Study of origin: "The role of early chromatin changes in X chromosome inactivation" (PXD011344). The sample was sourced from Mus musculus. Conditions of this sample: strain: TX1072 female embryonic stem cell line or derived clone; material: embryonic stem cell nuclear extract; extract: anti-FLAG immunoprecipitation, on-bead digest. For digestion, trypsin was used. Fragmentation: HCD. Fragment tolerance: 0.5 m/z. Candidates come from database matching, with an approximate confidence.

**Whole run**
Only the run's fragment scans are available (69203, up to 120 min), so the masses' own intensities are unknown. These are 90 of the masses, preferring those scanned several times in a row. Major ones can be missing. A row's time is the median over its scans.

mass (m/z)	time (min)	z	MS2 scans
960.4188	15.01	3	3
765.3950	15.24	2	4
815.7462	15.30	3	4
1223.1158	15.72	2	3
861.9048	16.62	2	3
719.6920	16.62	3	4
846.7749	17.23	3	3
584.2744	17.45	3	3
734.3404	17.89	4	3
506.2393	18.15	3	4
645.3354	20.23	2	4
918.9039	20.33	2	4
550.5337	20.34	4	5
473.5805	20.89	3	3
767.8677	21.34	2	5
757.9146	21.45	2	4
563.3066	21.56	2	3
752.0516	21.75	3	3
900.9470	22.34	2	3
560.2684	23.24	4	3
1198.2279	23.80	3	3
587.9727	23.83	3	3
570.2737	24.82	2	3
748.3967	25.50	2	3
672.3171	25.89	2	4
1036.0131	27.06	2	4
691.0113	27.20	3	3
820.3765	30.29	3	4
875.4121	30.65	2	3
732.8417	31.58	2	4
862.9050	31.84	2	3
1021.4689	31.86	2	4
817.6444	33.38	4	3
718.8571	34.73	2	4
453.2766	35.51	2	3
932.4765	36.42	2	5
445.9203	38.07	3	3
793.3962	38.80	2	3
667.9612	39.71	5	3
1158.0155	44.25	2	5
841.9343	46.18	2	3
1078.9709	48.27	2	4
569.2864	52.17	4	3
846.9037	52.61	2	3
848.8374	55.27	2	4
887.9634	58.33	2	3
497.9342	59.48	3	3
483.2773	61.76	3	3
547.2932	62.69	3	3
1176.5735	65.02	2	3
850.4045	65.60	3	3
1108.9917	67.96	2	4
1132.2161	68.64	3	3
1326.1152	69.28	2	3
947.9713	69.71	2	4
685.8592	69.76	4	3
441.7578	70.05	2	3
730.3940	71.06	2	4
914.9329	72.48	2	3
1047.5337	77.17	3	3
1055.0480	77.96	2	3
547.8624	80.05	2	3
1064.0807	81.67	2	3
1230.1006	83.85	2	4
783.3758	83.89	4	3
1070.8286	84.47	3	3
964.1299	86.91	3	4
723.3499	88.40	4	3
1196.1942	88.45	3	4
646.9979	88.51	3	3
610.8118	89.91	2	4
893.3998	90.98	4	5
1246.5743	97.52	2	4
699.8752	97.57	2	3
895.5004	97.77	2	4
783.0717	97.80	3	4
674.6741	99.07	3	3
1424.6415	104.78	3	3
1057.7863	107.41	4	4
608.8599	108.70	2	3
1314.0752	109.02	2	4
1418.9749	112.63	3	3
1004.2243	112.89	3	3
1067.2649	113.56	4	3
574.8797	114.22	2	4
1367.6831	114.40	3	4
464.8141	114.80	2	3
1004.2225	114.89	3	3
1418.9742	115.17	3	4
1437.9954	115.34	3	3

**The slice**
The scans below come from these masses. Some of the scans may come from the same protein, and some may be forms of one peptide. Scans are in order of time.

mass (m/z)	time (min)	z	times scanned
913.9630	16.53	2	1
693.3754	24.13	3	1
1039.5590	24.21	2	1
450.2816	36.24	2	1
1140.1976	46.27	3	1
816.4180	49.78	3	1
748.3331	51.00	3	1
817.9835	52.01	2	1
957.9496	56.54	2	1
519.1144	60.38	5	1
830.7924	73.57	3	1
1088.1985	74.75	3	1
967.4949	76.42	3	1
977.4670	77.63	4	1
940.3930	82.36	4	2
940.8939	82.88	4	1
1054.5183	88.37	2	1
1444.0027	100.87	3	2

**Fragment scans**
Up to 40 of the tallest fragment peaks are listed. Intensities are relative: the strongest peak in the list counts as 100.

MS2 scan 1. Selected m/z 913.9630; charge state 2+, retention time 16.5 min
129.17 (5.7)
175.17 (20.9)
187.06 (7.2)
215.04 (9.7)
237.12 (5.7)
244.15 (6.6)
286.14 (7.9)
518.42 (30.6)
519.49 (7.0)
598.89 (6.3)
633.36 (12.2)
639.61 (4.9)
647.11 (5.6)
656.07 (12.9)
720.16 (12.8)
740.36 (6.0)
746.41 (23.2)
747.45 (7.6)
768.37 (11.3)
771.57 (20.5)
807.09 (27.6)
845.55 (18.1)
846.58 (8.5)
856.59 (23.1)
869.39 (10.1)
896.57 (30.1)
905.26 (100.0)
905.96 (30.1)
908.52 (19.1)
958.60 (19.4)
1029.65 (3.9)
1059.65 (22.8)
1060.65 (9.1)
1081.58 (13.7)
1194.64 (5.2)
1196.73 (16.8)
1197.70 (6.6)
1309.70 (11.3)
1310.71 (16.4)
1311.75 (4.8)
Likeliest peptide: DVACGANHTLVLDSQKR (99%)
Marked peaks: precursor-H2O²⁺ 905.26, y4 518.42, y15²⁺ 807.09, y6 746.41, y16²⁺ 856.59, y9 1059.65, y1 175.17, y14²⁺ 771.57, y8 958.60, y7 845.55, y10 1196.73, y11 1310.71, b11 1081.58, y11²⁺ 656.07, y13²⁺ 720.16, y5 633.36, b13 1309.70, b8 768.37, b9 869.39, b2 215.04, y9 iso1 1060.65, y7 iso1 846.58, b3 286.14, y6 iso1 747.45, a2 187.06, y4 iso1 519.49, y10 iso1 1197.70, y10²⁺ 598.89, a8 740.36, b12 1194.64, y11 iso1 1311.75

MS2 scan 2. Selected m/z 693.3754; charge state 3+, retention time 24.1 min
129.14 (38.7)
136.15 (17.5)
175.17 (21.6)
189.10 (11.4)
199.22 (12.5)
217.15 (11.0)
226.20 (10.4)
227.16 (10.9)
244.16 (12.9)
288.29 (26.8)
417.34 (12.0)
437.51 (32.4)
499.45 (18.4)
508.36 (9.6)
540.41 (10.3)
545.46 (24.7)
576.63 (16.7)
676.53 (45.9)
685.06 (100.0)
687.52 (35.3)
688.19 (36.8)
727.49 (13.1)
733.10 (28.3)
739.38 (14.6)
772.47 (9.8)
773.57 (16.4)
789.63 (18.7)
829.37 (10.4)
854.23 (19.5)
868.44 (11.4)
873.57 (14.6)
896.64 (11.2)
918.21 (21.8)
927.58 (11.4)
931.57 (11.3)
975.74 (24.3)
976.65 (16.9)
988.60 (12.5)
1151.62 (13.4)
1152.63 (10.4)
Likeliest peptide: KDKEIIAEYDTQVKEIR (99%)
Marked peaks: y11²⁺ 676.53, precursor-H2O³⁺ 687.52, y7²⁺ 437.51, y12²⁺ 733.10, y2 288.29, y4 545.46, y16²⁺ 975.74, y15²⁺ 918.21, y1 175.17, y14²⁺ 854.23, y13²⁺ 789.63, imm Y 136.15, y9²⁺ 576.63, y7 873.57, y9 1151.62, b6 727.49, b2 244.16, y8 988.60, y3 417.34, b8 927.58, b2-NH3 227.16, b2-H2O 226.20, y9 iso1 1152.63, y6 772.47

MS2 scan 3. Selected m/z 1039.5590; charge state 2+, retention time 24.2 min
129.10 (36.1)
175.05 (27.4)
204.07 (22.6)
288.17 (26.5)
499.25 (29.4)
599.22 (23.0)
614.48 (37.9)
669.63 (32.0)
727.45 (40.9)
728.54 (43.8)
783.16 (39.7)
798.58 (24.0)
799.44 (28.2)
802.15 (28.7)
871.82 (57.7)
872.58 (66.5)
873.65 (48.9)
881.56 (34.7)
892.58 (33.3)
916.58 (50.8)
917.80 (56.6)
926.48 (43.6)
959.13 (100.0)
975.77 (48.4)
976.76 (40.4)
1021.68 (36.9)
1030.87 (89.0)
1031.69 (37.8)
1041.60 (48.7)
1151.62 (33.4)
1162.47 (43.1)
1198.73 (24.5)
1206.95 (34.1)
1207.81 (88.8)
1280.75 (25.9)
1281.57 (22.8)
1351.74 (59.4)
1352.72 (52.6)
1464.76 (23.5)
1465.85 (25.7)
The same neutral mass as scan 2, at another charge and at about the same time. Shared peaks include scan 2's b6, y1, y2, y9 and y16²⁺.
Likeliest peptide: KDKEIIAEYDTQVKEIR (99%)
Marked peaks: precursor-H2O²⁺ 1030.87, y11 1351.74, y11 iso1 1352.72, y16²⁺ 975.77, b6 727.45, b5 614.48, y9 1151.62, y1 175.05, y2 288.17, y10 1280.75, y12 iso1 1465.85, b7 798.58, y12 1464.76, y10 iso1 1281.57

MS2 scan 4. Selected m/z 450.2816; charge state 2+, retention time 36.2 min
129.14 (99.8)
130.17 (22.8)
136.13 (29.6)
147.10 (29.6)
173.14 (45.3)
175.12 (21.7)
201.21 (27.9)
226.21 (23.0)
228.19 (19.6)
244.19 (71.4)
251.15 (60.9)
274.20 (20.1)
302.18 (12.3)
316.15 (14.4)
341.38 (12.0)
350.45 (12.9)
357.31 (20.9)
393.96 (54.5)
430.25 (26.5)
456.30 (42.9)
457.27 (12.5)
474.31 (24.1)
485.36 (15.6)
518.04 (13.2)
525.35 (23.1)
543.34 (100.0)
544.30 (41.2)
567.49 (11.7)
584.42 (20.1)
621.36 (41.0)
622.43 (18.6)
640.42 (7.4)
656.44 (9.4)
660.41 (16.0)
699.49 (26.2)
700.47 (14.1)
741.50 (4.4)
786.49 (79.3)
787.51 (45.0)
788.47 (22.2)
Likeliest peptide: ISDVKIPK (99%)
Marked peaks: b5 543.34, y1-H2O 129.14, y7 786.49, y2 244.19, y7²⁺ 393.96, a2 173.14, y7 iso1 787.51, b5 iso1 544.30, y1 147.10, b2 201.21, y6 699.49, b5-H2O 525.35, y2-H2O 226.21, y3 357.31, y5 584.42, y4 485.36, b3 316.15, y6 iso1 700.47, y6²⁺ 350.45, b6 656.44

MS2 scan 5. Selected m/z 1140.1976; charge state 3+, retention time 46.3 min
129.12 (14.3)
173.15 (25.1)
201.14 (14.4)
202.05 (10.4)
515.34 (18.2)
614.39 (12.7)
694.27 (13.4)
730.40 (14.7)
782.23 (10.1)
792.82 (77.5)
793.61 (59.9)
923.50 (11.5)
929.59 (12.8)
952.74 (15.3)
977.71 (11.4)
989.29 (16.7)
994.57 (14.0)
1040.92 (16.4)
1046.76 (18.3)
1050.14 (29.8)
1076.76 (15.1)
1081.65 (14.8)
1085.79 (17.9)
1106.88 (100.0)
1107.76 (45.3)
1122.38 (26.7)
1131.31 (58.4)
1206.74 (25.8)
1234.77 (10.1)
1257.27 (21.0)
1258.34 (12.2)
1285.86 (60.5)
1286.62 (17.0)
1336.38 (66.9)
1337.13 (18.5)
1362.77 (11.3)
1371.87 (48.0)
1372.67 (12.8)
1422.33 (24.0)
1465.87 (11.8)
Likeliest peptide: SLSNSSTATGTTVIECIKSPESSESQTSQSESR (90%)
Marked peaks: y20²⁺ 1106.88, y25²⁺ 1336.38, y24²⁺ 1285.86, y26²⁺ 1371.87, y19²⁺ 1050.14, y22²⁺ 1206.74, a2 173.15, y27²⁺ 1422.33, y23²⁺ 1257.27, b20²⁺ or b11-H2O 989.29, y19-H2O²⁺ 1040.92, b8-H2O 730.40, b2 201.14, y28²⁺ 1465.87, y28³⁺ 977.71, y26-H2O²⁺ 1362.77

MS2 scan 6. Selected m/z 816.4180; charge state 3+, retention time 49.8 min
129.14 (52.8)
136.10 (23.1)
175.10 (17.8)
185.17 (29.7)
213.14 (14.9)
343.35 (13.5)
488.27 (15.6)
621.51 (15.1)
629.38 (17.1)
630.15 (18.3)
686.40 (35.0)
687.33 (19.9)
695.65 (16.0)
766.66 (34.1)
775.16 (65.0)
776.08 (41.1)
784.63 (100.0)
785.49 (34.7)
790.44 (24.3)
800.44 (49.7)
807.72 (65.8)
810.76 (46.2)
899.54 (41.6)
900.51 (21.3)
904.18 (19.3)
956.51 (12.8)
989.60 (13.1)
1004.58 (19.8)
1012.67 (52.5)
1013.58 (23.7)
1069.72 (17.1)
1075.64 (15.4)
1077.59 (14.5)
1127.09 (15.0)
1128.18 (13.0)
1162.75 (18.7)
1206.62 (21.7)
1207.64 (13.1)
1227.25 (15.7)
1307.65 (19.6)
Likeliest peptide: LRYEIDTGEETKLVNPEDVAR (90%)
Marked peaks: b13²⁺ 775.16, y9 1012.67, y7 800.44, precursor-H2O³⁺ 810.76, y8 899.54, y6 686.40, b6 790.44, y9 iso1 1013.58, imm Y 136.10, b10 1206.62, y8 iso1 900.51, y6 iso1 687.33, b11 1307.65, y1 175.10, y17³⁺ 629.38, y11²⁺ 621.51, b9 1077.59, b10 iso1 1207.64

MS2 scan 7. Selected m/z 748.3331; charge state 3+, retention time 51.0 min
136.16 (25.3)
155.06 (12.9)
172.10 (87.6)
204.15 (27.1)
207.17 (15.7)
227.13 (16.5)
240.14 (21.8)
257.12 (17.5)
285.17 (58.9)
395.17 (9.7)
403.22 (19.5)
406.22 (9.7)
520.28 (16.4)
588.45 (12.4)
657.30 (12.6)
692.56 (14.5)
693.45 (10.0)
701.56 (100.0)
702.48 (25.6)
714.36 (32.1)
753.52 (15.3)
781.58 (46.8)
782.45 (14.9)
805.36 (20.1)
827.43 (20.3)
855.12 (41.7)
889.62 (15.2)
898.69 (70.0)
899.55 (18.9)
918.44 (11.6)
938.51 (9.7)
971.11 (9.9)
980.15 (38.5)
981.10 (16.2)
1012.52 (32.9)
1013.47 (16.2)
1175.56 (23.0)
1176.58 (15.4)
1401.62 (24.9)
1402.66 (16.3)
Likeliest peptide: GNLYSFGCPEYGQLGHNSDGK (99%)
Marked peaks: y13²⁺ 701.56, b2 172.10, y17²⁺ 898.69, b3 285.17, y15²⁺ 781.58, y16²⁺ 855.12, y18²⁺ 980.15, y10 1012.52, y7 714.36, y2 204.15, imm Y 136.16, y13 1401.62, y11 1175.56, y8 827.43, a3 257.12, y5 520.28, y13 iso1 1402.66, y10 iso1 1013.47, y11 iso1 1176.58, y17-H2O²⁺ 889.62, y13-H2O²⁺ 692.56, b2-NH3 155.06, y6 657.30, y11²⁺ 588.45, y18-H2O²⁺ 971.11, y9-NH3 938.51, y4 406.22

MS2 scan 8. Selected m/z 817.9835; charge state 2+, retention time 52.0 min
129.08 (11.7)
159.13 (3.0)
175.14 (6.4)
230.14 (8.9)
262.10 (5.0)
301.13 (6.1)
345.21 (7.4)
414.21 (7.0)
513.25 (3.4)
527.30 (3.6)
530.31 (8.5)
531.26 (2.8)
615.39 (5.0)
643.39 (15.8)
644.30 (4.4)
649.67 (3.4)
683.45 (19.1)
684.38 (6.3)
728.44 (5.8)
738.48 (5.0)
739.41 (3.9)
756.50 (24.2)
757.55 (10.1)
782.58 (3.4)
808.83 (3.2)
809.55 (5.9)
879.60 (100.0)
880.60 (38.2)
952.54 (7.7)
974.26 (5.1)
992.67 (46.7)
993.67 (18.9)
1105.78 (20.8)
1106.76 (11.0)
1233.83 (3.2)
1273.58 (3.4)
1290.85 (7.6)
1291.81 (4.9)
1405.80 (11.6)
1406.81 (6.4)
Likeliest peptide: TKDGQILPVPNVVVR (99%)
Marked peaks: y8 879.60, y9 992.67, y8 iso1 880.60, b7 756.50, y10 1105.78, y6 683.45, y9 iso1 993.67, b6 643.39, y13 1405.80, y10 iso1 1106.76, b7 iso1 757.55, b2 230.14, b5 530.31, b9 952.54, y12 1290.85, b3 345.21, y13 iso1 1406.81, y1 175.14, y6 iso1 684.38, a7 728.44, a6 615.39, b7-H2O 738.48, y12 iso1 1291.81, b6 iso1 644.30, b5-NH3 513.25, y7 782.58, y11 1233.83, b5 iso1 531.26

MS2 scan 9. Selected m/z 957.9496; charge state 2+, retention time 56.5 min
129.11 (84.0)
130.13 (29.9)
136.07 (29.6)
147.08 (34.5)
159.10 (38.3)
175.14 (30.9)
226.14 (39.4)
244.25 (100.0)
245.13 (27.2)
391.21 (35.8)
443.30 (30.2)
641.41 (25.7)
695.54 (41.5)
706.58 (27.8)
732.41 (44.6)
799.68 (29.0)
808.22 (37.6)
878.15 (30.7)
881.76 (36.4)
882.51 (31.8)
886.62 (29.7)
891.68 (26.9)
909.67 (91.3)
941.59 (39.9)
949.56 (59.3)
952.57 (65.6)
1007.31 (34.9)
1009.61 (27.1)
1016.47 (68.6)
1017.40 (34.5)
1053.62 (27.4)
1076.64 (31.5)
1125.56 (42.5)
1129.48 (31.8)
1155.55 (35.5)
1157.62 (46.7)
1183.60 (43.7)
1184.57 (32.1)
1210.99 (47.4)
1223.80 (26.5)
Likeliest peptide: REDGGFTFTATPEDFPK (90%)
Marked peaks: y2 244.25, a1 129.11, y6 732.41, b11 1183.60, y2-H2O 226.14, y3 391.21, y1 147.08, b11 iso1 1184.57, y8-H2O 886.62

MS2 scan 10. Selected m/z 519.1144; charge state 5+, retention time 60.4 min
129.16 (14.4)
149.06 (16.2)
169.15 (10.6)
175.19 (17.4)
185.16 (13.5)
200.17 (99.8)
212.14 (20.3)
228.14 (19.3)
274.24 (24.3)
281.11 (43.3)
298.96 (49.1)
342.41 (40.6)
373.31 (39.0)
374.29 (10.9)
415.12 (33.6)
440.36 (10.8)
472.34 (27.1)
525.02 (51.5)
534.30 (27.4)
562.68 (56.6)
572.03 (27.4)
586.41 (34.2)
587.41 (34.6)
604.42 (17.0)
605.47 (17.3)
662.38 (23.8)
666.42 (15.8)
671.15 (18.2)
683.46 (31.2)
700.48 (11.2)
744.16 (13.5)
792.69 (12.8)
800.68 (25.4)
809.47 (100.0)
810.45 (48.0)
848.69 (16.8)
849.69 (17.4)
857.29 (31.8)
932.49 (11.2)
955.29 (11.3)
Likeliest peptide: RVAIFIEKTKDGQILPVPNVVVR (99%)
Marked peaks: y6²⁺ 342.41, y3 373.31, b5 587.41, y5 586.41, b15²⁺ 857.29, y6 683.46, b14³⁺ 534.30, b15³⁺ 572.03, y4 472.34, b14²⁺ 800.68, y2 274.24, a2 228.14, b12-H2O²⁺ 671.15, y1 175.19, b16³⁺ 604.42, y6-NH3 666.42, a1 129.16, b13²⁺ 744.16, b17²⁺ 955.29, b6 700.48, y3 iso1 374.29, b4 440.36

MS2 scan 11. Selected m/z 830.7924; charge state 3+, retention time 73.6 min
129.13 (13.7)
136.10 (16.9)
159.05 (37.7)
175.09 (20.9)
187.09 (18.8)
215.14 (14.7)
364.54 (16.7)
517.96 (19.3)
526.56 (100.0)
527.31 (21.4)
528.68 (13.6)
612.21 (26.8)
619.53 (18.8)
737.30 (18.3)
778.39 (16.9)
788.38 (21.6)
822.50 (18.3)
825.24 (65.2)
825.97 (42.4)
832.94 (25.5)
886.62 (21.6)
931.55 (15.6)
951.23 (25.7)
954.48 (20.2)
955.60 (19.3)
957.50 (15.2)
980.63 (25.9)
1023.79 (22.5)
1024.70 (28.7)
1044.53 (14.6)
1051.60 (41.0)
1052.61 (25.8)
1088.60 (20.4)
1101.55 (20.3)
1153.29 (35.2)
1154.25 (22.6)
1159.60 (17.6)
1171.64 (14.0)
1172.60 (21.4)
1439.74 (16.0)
Likeliest peptide: ELWLDRNQLSALPPELGNLRR (35%)
Marked peaks: y9²⁺ 526.56, y9 1051.60, imm W 159.05, y16³⁺ 612.21, y9 iso1 1052.61, y1 175.09, y8 954.48, b10-H2O²⁺ 619.53, b12 1439.74, a2 or b3²⁺ 215.14, b8²⁺ 528.68

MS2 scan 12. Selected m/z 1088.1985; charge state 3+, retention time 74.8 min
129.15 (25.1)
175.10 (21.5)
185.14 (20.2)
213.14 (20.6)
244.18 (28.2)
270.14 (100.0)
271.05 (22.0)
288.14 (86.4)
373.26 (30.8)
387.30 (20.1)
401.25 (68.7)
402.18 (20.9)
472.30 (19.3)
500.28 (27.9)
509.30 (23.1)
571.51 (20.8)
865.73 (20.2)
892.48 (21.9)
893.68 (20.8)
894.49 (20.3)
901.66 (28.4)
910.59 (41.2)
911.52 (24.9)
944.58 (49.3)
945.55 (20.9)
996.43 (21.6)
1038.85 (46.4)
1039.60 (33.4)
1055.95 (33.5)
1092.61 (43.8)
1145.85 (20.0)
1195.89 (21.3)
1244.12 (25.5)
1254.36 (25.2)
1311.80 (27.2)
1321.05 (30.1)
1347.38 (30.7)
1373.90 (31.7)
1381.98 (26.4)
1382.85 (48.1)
Likeliest peptide: SSIIVAADESTISW(ox)GPSPTFGELGYGDHKPK (35%)
Marked peaks: b3-H2O 270.14, b3 288.14, b4 401.25, y19²⁺ 1038.85, a4 373.26, y2 244.18, b5 500.28, y26²⁺ 1381.98, y1-H2O 129.15, y4 509.30, y9-H2O 996.43, b2 175.10, b4 iso1 402.18, y16²⁺ 865.73, y21²⁺ 1145.85, a5 472.30

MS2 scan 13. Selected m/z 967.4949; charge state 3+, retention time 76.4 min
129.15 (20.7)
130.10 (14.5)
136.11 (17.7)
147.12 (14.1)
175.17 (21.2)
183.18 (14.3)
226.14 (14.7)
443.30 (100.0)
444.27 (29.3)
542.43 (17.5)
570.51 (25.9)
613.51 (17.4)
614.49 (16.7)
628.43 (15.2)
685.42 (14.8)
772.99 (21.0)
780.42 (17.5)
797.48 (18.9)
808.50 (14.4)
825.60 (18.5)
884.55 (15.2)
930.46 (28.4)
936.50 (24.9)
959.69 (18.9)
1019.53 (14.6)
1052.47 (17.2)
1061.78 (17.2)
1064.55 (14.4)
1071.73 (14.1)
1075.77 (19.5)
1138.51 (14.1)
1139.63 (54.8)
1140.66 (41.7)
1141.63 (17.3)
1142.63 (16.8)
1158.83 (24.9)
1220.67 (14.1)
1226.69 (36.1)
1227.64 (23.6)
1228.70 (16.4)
Likeliest peptide: LSVQGQAISVVGSQSTMSPLEEEVPQAK as its M+1 isotope (75%); LSVQGQAISVVGSQ(deam)STMSPLEEEVPQAK (5%)
Marked peaks, taking the likeliest candidate: y4 443.30, y10 or b12 1139.63, y11 or b13 1226.69, y4 iso1 444.27, y10²⁺ or b12²⁺ 570.51, y1-H2O 129.15, b8 797.48, y5 542.43, b8-NH3 780.42, b6 613.51, y20²⁺ 1052.47, b9 884.55, b11-H2O 1064.55, b2-H2O 183.18, y1 147.12

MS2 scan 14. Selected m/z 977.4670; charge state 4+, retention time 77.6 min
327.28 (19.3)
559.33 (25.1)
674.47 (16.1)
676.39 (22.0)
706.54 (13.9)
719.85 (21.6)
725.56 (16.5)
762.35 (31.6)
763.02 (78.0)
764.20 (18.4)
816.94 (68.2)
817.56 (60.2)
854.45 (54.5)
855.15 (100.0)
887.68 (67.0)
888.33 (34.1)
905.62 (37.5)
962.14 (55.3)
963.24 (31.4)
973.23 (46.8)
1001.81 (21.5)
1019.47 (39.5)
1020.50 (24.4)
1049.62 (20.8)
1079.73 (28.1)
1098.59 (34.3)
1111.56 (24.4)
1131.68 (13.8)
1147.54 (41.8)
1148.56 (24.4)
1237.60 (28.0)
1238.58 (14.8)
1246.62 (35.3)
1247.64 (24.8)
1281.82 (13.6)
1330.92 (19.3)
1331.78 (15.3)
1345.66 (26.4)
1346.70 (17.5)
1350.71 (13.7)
Likeliest peptide: ASDDWWEGRHNGIDGLIPHQYIVVQDTEDGVVER as its M+1 isotope (50%); ASDDWWEGRHNGIDGLIPHQ(deam)YIVVQDTEDGVVER (15%); ASDDWWEGRHN(deam)GIDGLIPHQYIVVQDTEDGVVER (15%)
Marked peaks, taking the likeliest candidate: b13²⁺ 763.02, b21³⁺ 816.94, b23³⁺ 887.68, b17²⁺ 962.14, b22³⁺ 854.45, y10 1147.54, y9 1019.47, b16²⁺ 905.62, y11 1246.62, b20³⁺ 762.35, y12 1345.66, y5 559.33, y11 iso1 1247.64, y29³⁺ 1111.56, y9 iso1 1020.50, y10 iso1 1148.56, b19³⁺ 719.85, b26³⁺ or b18-H2O²⁺ 1001.81, b23²⁺ 1330.92, y12 iso1 1346.70, y6 674.47, b12²⁺ 706.54

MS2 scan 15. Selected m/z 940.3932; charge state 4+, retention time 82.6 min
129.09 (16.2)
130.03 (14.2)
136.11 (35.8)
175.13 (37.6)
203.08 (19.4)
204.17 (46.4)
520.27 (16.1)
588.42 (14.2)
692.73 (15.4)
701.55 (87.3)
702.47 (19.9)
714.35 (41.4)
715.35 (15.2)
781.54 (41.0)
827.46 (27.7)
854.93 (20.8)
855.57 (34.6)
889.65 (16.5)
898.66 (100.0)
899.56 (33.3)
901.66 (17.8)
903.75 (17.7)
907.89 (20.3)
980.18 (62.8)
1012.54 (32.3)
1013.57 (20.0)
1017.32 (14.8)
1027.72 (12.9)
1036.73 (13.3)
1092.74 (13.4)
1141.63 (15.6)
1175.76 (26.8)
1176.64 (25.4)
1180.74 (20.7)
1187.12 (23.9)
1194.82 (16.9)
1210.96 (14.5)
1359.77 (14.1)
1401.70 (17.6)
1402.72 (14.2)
Likeliest peptide: MACGAE(-h2o)FSM(ox)LMDCKGNLYSFGCPEYGQLGHNSDGK (10%); MACGAEFS(-h2o)M(ox)LMDCKGNLYSFGCPEYGQLGHNSDGK (10%); MACGAEFSM(ox)LMD(-h2o)CKGNLYSFGCPEYGQLGHNSDGK (10%); MACGAEFS(-h2o)MLM(ox)DCKGNLYSFGCPEYGQLGHNSDGK (5%)
Marked peaks, taking the likeliest candidate: y17²⁺ 898.66, y13²⁺ 701.55, y18²⁺ 980.18, y2 204.17, y7 714.35, y15²⁺ 781.54, a2 175.13, imm Y 136.11, y10 1012.54, y8 827.46, y11 1175.76, y16²⁺ 854.93, y10 iso1 1013.57, b2 203.08, y13 1401.70, y17-H2O²⁺ 889.65, y1-H2O 129.09, y5 520.27, y7 iso1 715.35, y11²⁺ 588.42, y19²⁺ 1036.73, y19-H2O²⁺ 1027.72

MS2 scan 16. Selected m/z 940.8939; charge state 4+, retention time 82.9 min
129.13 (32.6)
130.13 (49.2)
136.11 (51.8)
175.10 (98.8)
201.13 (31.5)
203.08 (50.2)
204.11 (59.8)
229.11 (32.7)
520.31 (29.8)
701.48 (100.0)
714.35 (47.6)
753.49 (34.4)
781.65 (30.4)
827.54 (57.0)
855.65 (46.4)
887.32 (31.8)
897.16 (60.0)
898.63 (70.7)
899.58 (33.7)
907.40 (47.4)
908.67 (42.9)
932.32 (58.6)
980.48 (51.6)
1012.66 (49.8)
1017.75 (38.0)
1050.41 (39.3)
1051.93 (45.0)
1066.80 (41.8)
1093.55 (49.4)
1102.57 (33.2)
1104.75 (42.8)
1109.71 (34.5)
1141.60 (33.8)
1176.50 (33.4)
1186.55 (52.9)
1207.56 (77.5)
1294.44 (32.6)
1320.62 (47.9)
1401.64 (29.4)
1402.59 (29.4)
Relative to scan 7, the neutral mass is about 1517.57 Da heavier. Recurring here: scan 7's y5, y7, y8, y10, y13, y13²⁺, y15²⁺ and y17²⁺.
Likeliest peptide: MACGAEFSMLMDCKGNLYSFGCPEYGQLGHNSDGK (90%)
Marked peaks: y13²⁺ 701.48, a2 175.10, y17²⁺ 898.63, y2 204.11, y8 827.54, imm Y 136.11, b2 203.08, y10 1012.66, y20²⁺ 1093.55, y7 714.35, y1-H2O 129.13, y15²⁺ 781.65, y5 520.31, y13 1401.64, y13 iso1 1402.59

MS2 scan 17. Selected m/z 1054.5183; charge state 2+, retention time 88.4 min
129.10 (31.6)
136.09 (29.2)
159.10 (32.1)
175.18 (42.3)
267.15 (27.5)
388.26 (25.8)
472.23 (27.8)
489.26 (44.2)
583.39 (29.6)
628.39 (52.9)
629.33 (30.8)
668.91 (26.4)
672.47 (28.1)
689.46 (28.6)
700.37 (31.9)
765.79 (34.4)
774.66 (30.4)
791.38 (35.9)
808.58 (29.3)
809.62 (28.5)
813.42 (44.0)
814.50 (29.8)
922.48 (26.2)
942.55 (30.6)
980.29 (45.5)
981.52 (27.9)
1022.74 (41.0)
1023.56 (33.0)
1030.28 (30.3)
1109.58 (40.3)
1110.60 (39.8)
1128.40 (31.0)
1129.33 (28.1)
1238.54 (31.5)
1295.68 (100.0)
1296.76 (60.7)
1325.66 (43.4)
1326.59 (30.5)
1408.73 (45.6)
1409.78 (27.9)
Likeliest peptide: GPGMEEVIWEQYTVTLQK (90%)
Marked peaks: y10 1295.68, y10 iso1 1296.76, y11 1408.73, y4 489.26, b8 813.42, y9 1109.58, imm W 159.10, b7 700.37, y1-H2O 129.10, b11-H2O 1238.54, b10 1128.40, b8 iso1 814.50, imm Y 136.09, y6 689.46, y6-NH3 672.47, b10 iso1 1129.33, y11 iso1 1409.78, b5 472.23, y3 388.26

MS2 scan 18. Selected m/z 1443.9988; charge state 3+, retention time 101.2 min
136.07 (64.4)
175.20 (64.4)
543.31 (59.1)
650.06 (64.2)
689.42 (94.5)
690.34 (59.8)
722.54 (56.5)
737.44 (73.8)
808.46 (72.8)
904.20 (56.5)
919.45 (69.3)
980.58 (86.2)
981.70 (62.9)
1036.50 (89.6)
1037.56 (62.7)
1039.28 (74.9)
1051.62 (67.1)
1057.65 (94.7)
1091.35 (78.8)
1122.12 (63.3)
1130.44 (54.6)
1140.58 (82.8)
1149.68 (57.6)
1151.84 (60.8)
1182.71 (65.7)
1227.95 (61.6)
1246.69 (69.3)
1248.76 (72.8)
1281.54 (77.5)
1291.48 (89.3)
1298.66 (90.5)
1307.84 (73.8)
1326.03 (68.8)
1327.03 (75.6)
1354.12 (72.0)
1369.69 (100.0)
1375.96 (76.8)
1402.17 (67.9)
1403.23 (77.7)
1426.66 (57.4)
Likeliest peptide: no peptide assigned

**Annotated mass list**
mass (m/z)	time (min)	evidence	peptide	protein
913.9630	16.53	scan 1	DVACGANHTLVLDSQKR	Rcc2
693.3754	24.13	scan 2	KDKEIIAEYDTQVKEIR	Srgap2
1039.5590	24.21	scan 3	KDKEIIAEYDTQVKEIR	Srgap2
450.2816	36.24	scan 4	ISDVKIPK	Rpl6
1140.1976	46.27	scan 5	SLSNSSTATGTTVIECIKSPESSESQTSQSESR	Nhs
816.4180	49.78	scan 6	LRYEIDTGEETKLVNPEDVAR	Hspa14
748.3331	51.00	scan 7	GNLYSFGCPEYGQLGHNSDGK	Rcc2
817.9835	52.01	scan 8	TKDGQILPVPNVVVR	Rcc2
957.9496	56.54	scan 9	REDGGFTFTATPEDFPK	Tbl2
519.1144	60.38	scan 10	RVAIFIEKTKDGQILPVPNVVVR	Rcc2
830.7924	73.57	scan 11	ELWLDRNQLSALPPELGNLRR (only a guess)	Scrib, if the peptide is right
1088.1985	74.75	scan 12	SSIIVAADESTISW(ox)GPSPTFGELGYGDHKPK (only a guess)	Rcc2, if the peptide is right
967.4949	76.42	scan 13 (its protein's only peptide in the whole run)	LSVQGQAISVVGSQSTMSPLEEEVPQAK as its M+1 isotope (modification uncertain)	Sympk (rests on one peptide)
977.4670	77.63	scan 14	ASDDWWEGRHNGIDGLIPHQYIVVQDTEDGVVER as its M+1 isotope (only a guess)	Srgap2, if the peptide is right
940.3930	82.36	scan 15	MACGAE(-h2o)FSM(ox)LMDCKGNLYSFGCPEYGQLGHNSDGK (only a guess)	Rcc2, if the peptide is right
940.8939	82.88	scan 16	MACGAEFSMLMDCKGNLYSFGCPEYGQLGHNSDGK	Rcc2
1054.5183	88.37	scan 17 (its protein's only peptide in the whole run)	GPGMEEVIWEQYTVTLQK	Tjp2 (rests on one peptide)
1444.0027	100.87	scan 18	unknown	-

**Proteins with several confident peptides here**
- Scans 1, 7, 8, 10 and 16: 5 peptides of Protein RCC2 (Rcc2, Q8BK67). These scans cover residues 257-291 and 309-348 of its 520 residues. Scans 12 and 15 may belong here too.